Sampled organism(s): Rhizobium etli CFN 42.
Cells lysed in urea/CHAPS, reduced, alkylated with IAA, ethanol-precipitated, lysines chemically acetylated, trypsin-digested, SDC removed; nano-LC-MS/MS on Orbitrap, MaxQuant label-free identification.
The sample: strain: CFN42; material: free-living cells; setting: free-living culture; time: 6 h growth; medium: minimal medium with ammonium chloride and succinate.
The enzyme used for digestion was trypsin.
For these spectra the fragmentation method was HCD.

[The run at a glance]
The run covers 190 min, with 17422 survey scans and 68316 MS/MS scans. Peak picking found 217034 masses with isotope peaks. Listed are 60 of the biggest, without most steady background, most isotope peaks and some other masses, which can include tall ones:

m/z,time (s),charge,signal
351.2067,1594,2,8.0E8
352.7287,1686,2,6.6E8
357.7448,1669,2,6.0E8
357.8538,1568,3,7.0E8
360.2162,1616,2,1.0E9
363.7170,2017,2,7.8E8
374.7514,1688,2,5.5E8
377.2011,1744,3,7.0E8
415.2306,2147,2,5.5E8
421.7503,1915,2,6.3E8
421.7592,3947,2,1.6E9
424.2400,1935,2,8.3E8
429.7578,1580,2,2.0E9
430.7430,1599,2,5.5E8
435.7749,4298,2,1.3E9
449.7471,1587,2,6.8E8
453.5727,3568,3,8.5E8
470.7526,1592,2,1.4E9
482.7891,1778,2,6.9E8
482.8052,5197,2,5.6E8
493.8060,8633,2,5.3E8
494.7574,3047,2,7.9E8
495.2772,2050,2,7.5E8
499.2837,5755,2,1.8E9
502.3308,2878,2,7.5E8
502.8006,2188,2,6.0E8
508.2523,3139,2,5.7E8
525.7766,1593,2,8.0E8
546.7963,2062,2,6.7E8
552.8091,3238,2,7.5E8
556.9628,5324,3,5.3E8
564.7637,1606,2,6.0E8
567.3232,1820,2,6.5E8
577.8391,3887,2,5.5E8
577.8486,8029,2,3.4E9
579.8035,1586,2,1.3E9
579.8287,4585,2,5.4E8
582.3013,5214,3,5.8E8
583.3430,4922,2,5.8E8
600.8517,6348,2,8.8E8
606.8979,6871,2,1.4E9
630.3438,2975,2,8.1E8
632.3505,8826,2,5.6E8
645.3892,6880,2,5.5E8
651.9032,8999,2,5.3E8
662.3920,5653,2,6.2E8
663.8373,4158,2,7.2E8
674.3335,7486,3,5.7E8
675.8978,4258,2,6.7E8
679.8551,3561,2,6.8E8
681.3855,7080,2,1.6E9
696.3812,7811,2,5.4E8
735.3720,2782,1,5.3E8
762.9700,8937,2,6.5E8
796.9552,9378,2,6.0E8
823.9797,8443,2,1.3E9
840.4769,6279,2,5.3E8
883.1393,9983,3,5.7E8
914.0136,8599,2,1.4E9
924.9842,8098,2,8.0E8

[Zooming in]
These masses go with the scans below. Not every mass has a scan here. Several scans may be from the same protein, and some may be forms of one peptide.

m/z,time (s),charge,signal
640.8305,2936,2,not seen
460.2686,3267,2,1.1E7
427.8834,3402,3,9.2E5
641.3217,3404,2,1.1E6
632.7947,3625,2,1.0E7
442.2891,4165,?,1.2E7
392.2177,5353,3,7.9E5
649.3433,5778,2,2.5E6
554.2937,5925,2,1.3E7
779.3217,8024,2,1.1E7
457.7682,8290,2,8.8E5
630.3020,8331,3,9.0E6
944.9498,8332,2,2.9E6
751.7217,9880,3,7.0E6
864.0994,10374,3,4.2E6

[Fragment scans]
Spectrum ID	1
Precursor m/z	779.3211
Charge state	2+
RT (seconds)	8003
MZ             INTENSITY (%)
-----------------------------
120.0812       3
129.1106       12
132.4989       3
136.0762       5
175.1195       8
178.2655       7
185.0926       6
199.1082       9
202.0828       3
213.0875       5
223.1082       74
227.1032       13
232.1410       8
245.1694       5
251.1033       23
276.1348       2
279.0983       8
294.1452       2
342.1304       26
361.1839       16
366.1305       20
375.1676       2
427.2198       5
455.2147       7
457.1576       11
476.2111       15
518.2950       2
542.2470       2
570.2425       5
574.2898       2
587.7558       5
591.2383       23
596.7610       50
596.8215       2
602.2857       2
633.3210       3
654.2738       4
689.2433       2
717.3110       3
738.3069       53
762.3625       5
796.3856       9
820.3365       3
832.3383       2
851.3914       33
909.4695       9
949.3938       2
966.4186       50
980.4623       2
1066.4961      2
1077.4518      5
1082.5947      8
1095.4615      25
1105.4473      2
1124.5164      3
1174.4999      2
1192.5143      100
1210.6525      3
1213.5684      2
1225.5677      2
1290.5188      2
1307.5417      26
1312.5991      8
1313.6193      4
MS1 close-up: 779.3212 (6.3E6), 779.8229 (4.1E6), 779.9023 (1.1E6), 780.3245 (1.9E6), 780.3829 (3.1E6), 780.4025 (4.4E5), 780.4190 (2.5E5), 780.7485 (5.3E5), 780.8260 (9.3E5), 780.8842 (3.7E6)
Likeliest peptide: SYDPEDLFDDEGR, 99%
Source protein: Probable phosphoketolase (RHE_CH03442, Q2K4N7)
Fragment annotation: 1192.5143 is y10, 223.1082 is a2, 738.3069 is y6, 596.7610 is y10^2, 966.4186 is y8, 851.3914 is y7, 1307.5417 is y11, 342.1304 is internal DPE, 1095.4615 is y9, 591.2383 is y5, 251.1033 is b2, 366.1305 is b3, 361.1839 is y3, 476.2111 is y4, 227.1032 is internal PE, 457.1576 is internal DPED, 199.1082 is internal PE-CO, 232.1410 is y2, 279.0983 is internal YD, 175.1195 is y1, 455.2147 is internal PEDL, 185.0926 is internal DP-CO, 1077.4518 is y9-H2O, 136.0762 is immonium Y, 587.7558 is y10-H2O^2, 213.0875 is internal DP, 654.2738 is y11^2, 820.3365 is b7, 717.3110 is internal PEDLFD, 120.0812 is immonium F, 1174.4999 is y10-H2O, 689.2433 is b6-H2O, 602.2857 is internal PEDLF, 1290.5188 is y11-NH3, 949.3938 is b8-H2O

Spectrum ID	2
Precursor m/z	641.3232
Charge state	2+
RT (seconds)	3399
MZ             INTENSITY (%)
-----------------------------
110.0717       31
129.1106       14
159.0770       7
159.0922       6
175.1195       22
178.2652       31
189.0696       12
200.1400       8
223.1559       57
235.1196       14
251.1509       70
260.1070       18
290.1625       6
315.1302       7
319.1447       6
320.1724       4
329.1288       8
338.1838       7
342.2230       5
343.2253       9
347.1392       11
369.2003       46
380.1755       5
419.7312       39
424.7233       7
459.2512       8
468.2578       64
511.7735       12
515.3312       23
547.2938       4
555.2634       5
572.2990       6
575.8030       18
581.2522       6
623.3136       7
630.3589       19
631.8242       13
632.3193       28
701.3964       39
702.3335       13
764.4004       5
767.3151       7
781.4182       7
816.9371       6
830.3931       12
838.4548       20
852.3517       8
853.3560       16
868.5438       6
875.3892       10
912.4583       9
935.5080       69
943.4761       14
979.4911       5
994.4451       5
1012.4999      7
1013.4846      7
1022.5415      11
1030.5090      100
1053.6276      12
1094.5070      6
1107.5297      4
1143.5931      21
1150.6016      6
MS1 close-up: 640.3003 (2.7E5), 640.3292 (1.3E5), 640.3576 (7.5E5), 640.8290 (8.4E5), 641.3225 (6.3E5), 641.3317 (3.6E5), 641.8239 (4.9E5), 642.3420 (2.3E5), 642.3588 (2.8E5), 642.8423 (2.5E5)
Likeliest peptide: MGASPHAN(+0.98)GGLLR, 99%
Source protein: Probable phosphoketolase (RHE_CH03442, Q2K4N7)
Fragment annotation: 935.5080 is y9, 468.2578 is y9^2, 701.3964 is y7, 419.7312 is y8^2, 110.0717 is immonium H, 632.3193 is parent-H2O^2, 515.3312 is y5, 175.1195 is y1, 838.4548 is y8, 630.3589 is y6, 575.8030 is y12^2, 260.1070 is b3, 235.1196 is internal PH, 189.0696 is b2, 511.7735 is y10^2, 1022.5415 is y10, 347.1392 is b4, 329.1288 is b4-H2O, 767.3151 is b8, 159.0770 is internal AS, 581.2522 is b6, 319.1447 is a4, 1150.6016 is y12, 994.4451 is b11, 1107.5297 is b12, 547.2938 is y11^2

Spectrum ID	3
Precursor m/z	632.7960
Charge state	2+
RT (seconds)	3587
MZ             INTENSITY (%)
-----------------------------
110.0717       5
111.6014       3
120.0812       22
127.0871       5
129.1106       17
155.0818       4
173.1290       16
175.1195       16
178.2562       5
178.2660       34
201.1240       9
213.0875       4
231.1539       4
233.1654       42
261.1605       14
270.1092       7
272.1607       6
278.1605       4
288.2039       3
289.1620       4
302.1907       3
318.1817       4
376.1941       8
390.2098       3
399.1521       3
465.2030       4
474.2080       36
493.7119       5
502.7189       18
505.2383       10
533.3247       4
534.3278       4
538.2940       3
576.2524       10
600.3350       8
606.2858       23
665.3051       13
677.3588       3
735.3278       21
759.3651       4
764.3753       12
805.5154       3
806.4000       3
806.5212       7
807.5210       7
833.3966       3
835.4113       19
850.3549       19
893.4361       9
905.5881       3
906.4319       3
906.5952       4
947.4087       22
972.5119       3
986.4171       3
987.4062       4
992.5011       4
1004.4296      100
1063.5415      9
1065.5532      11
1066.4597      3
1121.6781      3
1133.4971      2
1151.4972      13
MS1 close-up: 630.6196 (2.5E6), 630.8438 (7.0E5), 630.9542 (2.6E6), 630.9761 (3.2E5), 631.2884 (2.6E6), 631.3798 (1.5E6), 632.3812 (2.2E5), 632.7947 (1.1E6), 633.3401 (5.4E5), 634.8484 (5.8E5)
Likeliest peptide: IFGPDETESNR, 99%
Source protein: Probable phosphoketolase (RHE_CH03442, Q2K4N7)
Fragment annotation: 1004.4296 is y9, 233.1654 is a2, 474.2080 is y8^2, 606.2858 is y5, 947.4087 is y8, 120.0812 is immonium F, 735.3278 is y6, 850.3549 is y7, 502.7189 is y9^2, 175.1195 is y1, 261.1605 is b2, 1151.4972 is y10, 576.2524 is y10^2, 505.2383 is y4, 376.1941 is y3, 270.1092 is internal GPD, 493.7119 is y9-H2O^2, 127.0871 is internal GP-CO, 318.1817 is b3, 465.2030 is y8-H2O^2, 155.0818 is internal GP, 213.0875 is internal PD, 987.4062 is y9-NH3, 289.1620 is y2, 399.1521 is internal GPDE, 986.4171 is y9-H2O, 1133.4971 is y10-H2O

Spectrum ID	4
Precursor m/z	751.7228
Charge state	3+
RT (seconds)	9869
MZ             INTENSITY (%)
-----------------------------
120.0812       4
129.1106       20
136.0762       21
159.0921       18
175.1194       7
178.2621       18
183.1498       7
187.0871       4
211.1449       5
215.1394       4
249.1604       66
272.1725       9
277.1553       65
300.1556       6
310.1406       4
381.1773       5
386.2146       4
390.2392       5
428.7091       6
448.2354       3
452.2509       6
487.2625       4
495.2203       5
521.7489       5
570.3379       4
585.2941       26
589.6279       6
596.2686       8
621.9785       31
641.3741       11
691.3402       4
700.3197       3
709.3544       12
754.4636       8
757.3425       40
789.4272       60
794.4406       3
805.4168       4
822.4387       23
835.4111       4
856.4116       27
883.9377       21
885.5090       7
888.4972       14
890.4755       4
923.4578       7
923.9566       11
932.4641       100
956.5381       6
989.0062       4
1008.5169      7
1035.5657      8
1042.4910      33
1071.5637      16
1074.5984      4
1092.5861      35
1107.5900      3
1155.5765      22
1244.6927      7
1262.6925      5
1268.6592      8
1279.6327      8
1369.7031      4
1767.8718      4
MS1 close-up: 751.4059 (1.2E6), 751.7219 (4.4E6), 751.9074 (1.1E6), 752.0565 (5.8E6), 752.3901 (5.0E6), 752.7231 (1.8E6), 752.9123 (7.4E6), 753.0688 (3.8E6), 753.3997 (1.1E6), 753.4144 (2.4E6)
Likeliest peptide: IYLPPDANTLLWVGDHC(+57.02)LR, 99%
Source protein: Probable phosphoketolase (RHE_CH03442, Q2K4N7)
Fragment annotation: 932.4641 is y16^2, 249.1604 is a2, 277.1553 is b2, 757.3425 is y6, 1042.4910 is y8, 621.9785 is y16^3, 856.4116 is y7, 585.2941 is y4, 1155.5765 is y9, 136.0762 is immonium Y, 883.9377 is y15^2, 159.0921 is immonium W, 923.9566 is y16-NH3^2, 1268.6592 is y10, 596.2686 is internal PPDANT, 175.1194 is y1, 923.4578 is y16-H2O^2, 183.1498 is internal LP-CO, 428.7091 is y7^2, 495.2203 is internal PPDAN, 211.1449 is internal LP, 521.7489 is y8^2, 390.2392 is b3, 381.1773 is internal PPDA, 215.1394 is internal TL, 1369.7031 is y11, 835.4111 is y14^2, 310.1406 is internal PPD, 989.0062 is y17^2, 700.3197 is y5, 448.2354 is y3

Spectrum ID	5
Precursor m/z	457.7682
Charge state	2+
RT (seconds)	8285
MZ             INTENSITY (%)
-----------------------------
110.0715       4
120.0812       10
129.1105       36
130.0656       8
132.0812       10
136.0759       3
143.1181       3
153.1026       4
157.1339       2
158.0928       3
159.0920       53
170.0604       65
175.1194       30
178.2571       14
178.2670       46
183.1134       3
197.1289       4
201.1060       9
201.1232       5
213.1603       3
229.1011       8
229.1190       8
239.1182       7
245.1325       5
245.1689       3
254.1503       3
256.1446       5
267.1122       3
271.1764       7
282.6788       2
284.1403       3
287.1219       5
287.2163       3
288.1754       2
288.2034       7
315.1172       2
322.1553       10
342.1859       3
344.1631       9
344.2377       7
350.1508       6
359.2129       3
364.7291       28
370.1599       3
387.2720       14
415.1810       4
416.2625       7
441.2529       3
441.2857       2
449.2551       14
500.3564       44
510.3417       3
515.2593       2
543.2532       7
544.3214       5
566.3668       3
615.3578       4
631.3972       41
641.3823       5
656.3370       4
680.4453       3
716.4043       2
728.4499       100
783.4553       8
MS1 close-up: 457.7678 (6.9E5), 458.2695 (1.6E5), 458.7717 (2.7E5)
Likeliest peptide: WPMIVLR, 99%
Source protein: Probable phosphoketolase (RHE_CH03442, Q2K4N7)
Fragment annotation: 728.4499 is y6, 159.0920 is immonium W, 500.3564 is y4, 631.3972 is y5, 175.1194 is y1, 364.7291 is y6^2, 387.2720 is y3, 449.2551 is parent-NH3^2, 201.1060 is internal PM-CO, 229.1011 is internal PM, 288.2034 is y2, 271.1764 is y2-NH3, 245.1325 is internal MI, 256.1446 is a2, 415.1810 is b3, 441.2529 is internal PMIV, 342.1859 is internal PMI, 158.0928 is y1-NH3, 213.1603 is internal IV, 284.1403 is b2

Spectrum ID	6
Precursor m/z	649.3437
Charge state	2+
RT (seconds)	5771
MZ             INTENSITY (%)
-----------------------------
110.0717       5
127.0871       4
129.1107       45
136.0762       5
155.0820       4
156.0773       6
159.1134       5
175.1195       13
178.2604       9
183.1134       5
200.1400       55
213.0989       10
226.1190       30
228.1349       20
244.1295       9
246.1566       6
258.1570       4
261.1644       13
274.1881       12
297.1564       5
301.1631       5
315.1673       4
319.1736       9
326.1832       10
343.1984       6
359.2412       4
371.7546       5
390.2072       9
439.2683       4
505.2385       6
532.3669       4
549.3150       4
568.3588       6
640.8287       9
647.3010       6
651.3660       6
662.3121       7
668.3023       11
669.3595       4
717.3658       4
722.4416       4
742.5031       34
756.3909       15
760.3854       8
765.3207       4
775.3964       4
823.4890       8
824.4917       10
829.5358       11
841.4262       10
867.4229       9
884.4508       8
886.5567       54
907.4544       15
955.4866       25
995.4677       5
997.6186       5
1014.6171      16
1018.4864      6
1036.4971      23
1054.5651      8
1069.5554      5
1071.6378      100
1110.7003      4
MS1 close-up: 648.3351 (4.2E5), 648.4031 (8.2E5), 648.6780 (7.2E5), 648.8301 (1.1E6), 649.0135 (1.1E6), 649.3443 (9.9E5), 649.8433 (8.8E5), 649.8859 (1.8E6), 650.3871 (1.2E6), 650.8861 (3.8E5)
Likeliest peptide: GSVVAQSTEILGH, 99%
Source protein: Probable phosphoketolase (RHE_CH03442, Q2K4N7)
Fragment annotation: 226.1190 is b3-H2O, 955.4866 is y9, 756.3909 is y7, 213.0989 is y2, 326.1832 is y3, 640.8287 is parent-NH3^2, 244.1295 is b3, 867.4229 is y8-NH3, 884.4508 is y8, 1054.5651 is y10, 156.0773 is y1, 343.1984 is b4, 110.0717 is immonium H, 439.2683 is y4, 669.3595 is y6

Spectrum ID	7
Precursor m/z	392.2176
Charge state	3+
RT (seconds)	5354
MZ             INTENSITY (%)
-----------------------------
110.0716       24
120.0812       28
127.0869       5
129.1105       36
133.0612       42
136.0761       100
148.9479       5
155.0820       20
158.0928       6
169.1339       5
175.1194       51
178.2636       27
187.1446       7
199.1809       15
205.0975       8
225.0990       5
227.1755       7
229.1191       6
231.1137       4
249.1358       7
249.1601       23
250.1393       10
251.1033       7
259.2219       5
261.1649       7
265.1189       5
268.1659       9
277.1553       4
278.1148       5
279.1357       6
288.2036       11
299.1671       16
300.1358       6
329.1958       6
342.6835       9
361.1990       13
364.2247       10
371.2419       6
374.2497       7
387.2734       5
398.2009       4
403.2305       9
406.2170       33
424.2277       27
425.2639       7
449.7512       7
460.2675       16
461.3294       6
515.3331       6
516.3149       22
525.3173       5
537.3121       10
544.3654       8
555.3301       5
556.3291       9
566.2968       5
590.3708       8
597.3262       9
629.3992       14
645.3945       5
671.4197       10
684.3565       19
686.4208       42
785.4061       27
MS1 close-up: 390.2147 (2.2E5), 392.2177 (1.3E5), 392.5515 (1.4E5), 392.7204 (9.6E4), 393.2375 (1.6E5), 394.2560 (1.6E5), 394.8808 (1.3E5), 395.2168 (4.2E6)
Likeliest peptide: YLLTSHVWR, 99%
Source protein: Probable phosphoketolase (RHE_CH03442, Q2K4N7)
Fragment annotation: 136.0761 is immonium Y, 175.1194 is y1, 785.4061 is y6, 110.0716 is immonium H, 249.1601 is a2, 684.3565 is y5, 460.2675 is y3, 299.1671 is y4^2, 361.1990 is y2, 597.3262 is y4, 342.6835 is y5^2, 449.7512 is y7^2, 158.0928 is y1-NH3, 277.1553 is b2

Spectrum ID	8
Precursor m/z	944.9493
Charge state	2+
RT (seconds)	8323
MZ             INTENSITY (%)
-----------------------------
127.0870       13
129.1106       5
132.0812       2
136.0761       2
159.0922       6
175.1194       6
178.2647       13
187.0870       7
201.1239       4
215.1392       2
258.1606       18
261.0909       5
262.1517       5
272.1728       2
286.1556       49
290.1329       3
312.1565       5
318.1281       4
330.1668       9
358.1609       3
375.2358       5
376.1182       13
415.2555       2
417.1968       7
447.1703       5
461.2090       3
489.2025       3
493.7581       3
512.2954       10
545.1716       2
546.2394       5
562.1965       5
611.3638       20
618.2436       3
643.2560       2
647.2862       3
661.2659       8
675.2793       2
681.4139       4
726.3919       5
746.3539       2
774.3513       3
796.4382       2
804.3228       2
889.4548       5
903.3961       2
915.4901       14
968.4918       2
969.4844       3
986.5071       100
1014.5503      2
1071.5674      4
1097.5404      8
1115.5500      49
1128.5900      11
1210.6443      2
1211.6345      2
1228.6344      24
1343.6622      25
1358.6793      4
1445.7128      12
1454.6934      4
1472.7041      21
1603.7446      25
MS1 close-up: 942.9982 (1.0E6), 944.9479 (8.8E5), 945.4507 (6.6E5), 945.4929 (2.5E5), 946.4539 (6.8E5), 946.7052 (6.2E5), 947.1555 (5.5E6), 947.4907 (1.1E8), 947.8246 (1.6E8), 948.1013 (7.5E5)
Likeliest peptide: VWMEDIEPYDVHLSR, 99%
Source protein: Probable phosphoketolase (RHE_CH03442, Q2K4N7)
Fragment annotation: 986.5071 is y8, 1115.5500 is y9, 286.1556 is b2, 1603.7446 is y13, 1343.6622 is y11, 1228.6344 is y10, 1472.7041 is y12, 611.3638 is y5, 258.1606 is a2, 376.1182 is internal MED, 512.2954 is y4, 1097.5404 is y9-H2O, 661.2659 is b5, 417.1968 is b3, 175.1194 is y1, 159.0922 is immonium W, 447.1703 is internal WME, 262.1517 is y2, 726.3919 is y6, 375.2358 is y3, 261.0909 is internal ME, 562.1965 is internal WMED, 546.2394 is b4, 889.4548 is y7, 201.1239 is internal LS, 1454.6934 is y12-H2O, 318.1281 is internal WM, 358.1609 is internal EDI, 489.2025 is internal MEDI, 969.4844 is y8-NH3, 774.3513 is b6, 290.1329 is internal WM-CO, 493.7581 is y8^2, 903.3961 is b7, 746.3539 is a6, 643.2560 is b5-H2O, 136.0761 is immonium Y, 968.4918 is y8-H2O

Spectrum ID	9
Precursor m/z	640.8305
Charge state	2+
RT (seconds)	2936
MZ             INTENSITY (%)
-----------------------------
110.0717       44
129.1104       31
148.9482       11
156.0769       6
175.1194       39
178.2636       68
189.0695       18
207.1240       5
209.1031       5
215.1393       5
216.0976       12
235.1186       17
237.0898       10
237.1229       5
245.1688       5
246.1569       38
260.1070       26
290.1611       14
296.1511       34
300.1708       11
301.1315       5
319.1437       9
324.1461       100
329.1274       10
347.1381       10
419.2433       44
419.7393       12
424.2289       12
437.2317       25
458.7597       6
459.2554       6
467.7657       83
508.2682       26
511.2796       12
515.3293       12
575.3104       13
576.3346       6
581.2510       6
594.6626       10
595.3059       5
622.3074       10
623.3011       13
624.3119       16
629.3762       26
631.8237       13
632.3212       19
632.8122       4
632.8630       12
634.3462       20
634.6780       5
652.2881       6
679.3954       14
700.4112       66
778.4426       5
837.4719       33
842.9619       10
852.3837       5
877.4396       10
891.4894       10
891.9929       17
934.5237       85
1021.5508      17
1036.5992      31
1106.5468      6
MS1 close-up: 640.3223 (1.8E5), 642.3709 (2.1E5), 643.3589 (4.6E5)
Against scan 2, this peptide measures about 0.99 Da lighter. Recurring here: scan 2's b2, b3, b4, b6, y1 and y5. Moved by the same mass, divided by the ion's charge: that scan's b12 to 1106.5468, y6 to 629.3762, y7 to 700.4112, y8 to 837.4719, y8^2 to 419.2433.
Likeliest peptide: MGASPHANGGLLR, 99%
Source protein: Probable phosphoketolase (RHE_CH03442, Q2K4N7)
Fragment annotation: 934.5237 is y9, 467.7657 is y9^2, 700.4112 is y7, 110.0717 is immonium H, 419.2433 is y8^2, 175.1194 is y1, 837.4719 is y8, 260.1070 is b3, 629.3762 is y6, 632.3212 is parent-NH3^2, 189.0695 is b2, 235.1186 is internal PH, 1021.5508 is y10, 631.8237 is parent-H2O^2, 575.3104 is y12^2, 515.3293 is y5, 511.2796 is y10^2, 216.0976 is internal GAS, 347.1381 is b4, 329.1274 is b4-H2O, 319.1437 is a4, 1106.5468 is b12, 459.2554 is y9-NH3^2, 581.2510 is b6, 652.2881 is b7, 209.1031 is internal HA, 207.1240 is internal PH-CO

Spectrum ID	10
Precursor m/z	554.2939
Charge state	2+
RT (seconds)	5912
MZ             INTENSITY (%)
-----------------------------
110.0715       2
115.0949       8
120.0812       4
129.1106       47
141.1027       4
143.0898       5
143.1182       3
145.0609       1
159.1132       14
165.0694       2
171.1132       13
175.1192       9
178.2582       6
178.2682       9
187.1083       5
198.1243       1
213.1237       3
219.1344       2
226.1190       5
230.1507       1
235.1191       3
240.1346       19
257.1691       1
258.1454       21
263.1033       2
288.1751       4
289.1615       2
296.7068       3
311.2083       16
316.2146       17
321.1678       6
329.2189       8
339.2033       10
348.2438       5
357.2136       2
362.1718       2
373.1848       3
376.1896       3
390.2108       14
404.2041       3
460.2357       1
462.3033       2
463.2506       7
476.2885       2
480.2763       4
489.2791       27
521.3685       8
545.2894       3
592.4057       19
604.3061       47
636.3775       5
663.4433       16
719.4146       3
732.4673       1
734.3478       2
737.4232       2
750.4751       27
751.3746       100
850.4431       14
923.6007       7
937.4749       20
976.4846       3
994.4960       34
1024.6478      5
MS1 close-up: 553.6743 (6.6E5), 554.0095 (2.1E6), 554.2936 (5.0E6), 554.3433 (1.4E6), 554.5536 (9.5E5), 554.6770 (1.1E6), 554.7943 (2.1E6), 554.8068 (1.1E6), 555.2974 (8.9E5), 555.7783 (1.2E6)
Likeliest peptide: LGSVFDVTNR, 99%
Source protein: Probable phosphoketolase (RHE_CH03442, Q2K4N7)
Fragment annotation: 751.3746 is y6, 604.3061 is y5, 994.4960 is y9, 489.2791 is y4, 258.1454 is b3, 937.4749 is y8, 240.1346 is b3-H2O, 390.2108 is y3, 850.4431 is y7, 159.1132 is internal SV-CO, 171.1132 is b2, 339.2033 is b4-H2O, 175.1192 is y1, 329.2189 is a4, 187.1083 is internal SV, 120.0812 is immonium F, 376.1896 is y6^2, 143.1182 is a2, 373.1848 is y3-NH3, 545.2894 is parent-H2O^2, 976.4846 is y9-H2O, 289.1615 is y2, 357.2136 is b4, 734.3478 is y6-NH3, 362.1718 is internal VFD, 263.1033 is internal FD, 230.1507 is a3, 145.0609 is internal GS, 460.2357 is y8-H2O^2

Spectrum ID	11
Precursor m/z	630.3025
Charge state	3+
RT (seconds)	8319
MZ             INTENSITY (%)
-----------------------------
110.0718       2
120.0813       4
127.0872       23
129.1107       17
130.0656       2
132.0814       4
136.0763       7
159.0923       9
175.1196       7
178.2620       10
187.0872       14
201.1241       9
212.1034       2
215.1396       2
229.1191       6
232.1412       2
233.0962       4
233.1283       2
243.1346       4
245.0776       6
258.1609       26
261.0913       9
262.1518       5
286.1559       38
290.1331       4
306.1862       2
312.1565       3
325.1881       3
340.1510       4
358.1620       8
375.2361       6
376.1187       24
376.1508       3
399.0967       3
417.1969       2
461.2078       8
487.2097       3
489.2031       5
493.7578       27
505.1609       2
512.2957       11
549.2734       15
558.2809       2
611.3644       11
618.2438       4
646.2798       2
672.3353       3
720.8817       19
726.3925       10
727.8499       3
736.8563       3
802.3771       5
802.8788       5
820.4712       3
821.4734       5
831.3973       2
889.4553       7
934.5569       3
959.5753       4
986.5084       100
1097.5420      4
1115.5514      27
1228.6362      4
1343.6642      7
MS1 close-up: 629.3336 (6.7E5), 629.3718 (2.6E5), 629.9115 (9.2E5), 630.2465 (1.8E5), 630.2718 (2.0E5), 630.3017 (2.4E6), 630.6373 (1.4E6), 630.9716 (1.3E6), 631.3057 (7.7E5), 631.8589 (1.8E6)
Same neutral mass as scan 8, at another charge and at about the same time. The peaks in common include that scan's y5, y6, y7, y8, y8^2, y9, y10 and y11.
Likeliest peptide: VWMEDIEPYDVHLSR, 99%
Source protein: Probable phosphoketolase (RHE_CH03442, Q2K4N7)
Fragment annotation: 986.5084 is y8, 286.1559 is b2, 493.7578 is y8^2, 1115.5514 is y9, 258.1609 is a2, 376.1187 is internal MED, 549.2734 is y9-H2O^2, 512.2957 is y4, 611.3644 is y5, 726.3925 is y6, 159.0923 is immonium W, 201.1241 is internal LS, 261.0913 is internal ME, 358.1620 is internal EDI, 1343.6642 is y11, 136.0763 is immonium Y, 889.4553 is y7, 175.1196 is y1, 245.0776 is internal ED, 375.2361 is y3, 229.1191 is internal DI, 802.8788 is y13^2 iso1, 489.2031 is internal MEDI, 262.1518 is y2, 802.3771 is y13^2, 233.0962 is internal ME-CO, 1228.6362 is y10, 243.1346 is internal IE, 1097.5420 is y9-H2O, 340.1510 is internal EDI-H2O, 736.8563 is y12^2, 727.8499 is y12-H2O^2, 376.1508 is internal PYD, 672.3353 is y11^2, 417.1969 is b3, 215.1396 is internal IE-CO, 558.2809 is y9^2, 110.0718 is immonium H, 306.1862 is y5^2

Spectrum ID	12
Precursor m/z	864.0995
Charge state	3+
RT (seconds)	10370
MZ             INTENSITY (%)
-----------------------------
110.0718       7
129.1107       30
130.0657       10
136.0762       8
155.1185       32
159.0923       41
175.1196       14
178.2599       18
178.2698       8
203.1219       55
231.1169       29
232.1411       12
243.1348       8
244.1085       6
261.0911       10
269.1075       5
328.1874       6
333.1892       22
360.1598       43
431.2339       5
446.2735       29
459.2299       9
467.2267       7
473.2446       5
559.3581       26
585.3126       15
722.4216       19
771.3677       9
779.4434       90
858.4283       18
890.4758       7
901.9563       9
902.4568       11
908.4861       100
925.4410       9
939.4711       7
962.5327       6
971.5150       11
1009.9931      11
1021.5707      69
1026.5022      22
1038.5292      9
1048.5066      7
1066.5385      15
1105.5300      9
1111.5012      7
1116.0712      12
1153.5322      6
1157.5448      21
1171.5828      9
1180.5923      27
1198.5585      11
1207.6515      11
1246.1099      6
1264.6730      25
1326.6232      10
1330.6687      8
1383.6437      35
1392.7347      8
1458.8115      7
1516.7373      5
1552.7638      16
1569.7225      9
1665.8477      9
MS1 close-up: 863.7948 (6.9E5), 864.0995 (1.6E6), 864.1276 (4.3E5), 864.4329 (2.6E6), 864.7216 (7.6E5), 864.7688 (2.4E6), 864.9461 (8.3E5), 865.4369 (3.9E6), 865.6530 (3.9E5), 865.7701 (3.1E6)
Likeliest peptide: VMEVLSEHLC(+57.02)QGWLEGYLLTGR, 99%
Source protein: Probable phosphoketolase (RHE_CH03442, Q2K4N7)
Fragment annotation: 908.4861 is y8, 779.4434 is y7, 1021.5707 is y9, 203.1219 is a2, 360.1598 is b3, 159.0923 is immonium W, 1383.6437 is b12, 446.2735 is y4, 231.1169 is b2, 1180.5923 is y20^2, 559.3581 is y5, 1264.6730 is y11, 333.1892 is y3, 722.4216 is y6, 858.4283 is parent-NH3^3, 1552.7638 is y13, 1066.5385 is y18^2, 175.1196 is y1, 232.1411 is y2, 1116.0712 is y19^2, 1207.6515 is y10, 1009.9931 is y17^2, 902.4568 is y15^2 iso1, 1198.5585 is b10, 1326.6232 is b11, 261.0911 is internal ME, 1038.5292 is b9, 925.4410 is b8, 901.9563 is y15^2, 1569.7225 is b13, 1665.8477 is y14, 459.2299 is b4, 1392.7347 is y12, 136.0762 is immonium Y, 243.1348 is internal LE, 890.4758 is y8-H2O, 467.2267 is internal LSEH, 110.0718 is immonium H, 1246.1099 is y21^2, 244.1085 is internal GW, 473.2446 is internal MEVL, 431.2339 is a4

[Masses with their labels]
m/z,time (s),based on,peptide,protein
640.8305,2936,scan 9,MGASPHANGGLLR,Probable phosphoketolase (Q2K4N7)
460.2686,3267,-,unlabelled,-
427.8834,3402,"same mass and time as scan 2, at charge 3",MGASPHAN(+0.98)GGLLR,Probable phosphoketolase (Q2K4N7)
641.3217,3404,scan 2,MGASPHAN(+0.98)GGLLR,Probable phosphoketolase (Q2K4N7)
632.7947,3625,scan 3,IFGPDETESNR,Probable phosphoketolase (Q2K4N7)
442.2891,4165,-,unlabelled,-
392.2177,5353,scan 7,YLLTSHVWR,Probable phosphoketolase (Q2K4N7)
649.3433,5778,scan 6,GSVVAQSTEILGH,Probable phosphoketolase (Q2K4N7)
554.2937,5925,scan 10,LGSVFDVTNR,Probable phosphoketolase (Q2K4N7)
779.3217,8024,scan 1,SYDPEDLFDDEGR,Probable phosphoketolase (Q2K4N7)
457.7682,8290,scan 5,WPMIVLR,Probable phosphoketolase (Q2K4N7)
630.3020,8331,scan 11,VWMEDIEPYDVHLSR,Probable phosphoketolase (Q2K4N7)
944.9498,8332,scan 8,VWMEDIEPYDVHLSR,Probable phosphoketolase (Q2K4N7)
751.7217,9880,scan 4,IYLPPDANTLLWVGDHC(+57.02)LR,Probable phosphoketolase (Q2K4N7)
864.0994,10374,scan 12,VMEVLSEHLC(+57.02)QGWLEGYLLTGR,Probable phosphoketolase (Q2K4N7)

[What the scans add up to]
- Scans 1, 2, 3, 4, 5, 6, 7, 8, 9, 10, 11 and 12: 10 peptides of Probable phosphoketolase (RHE_CH03442, Q2K4N7). These scans cover residues 283-289, 335-347, 363-375, 394-406, 423-458, 462-483, 525-533 and 560-578 of its 795 residues.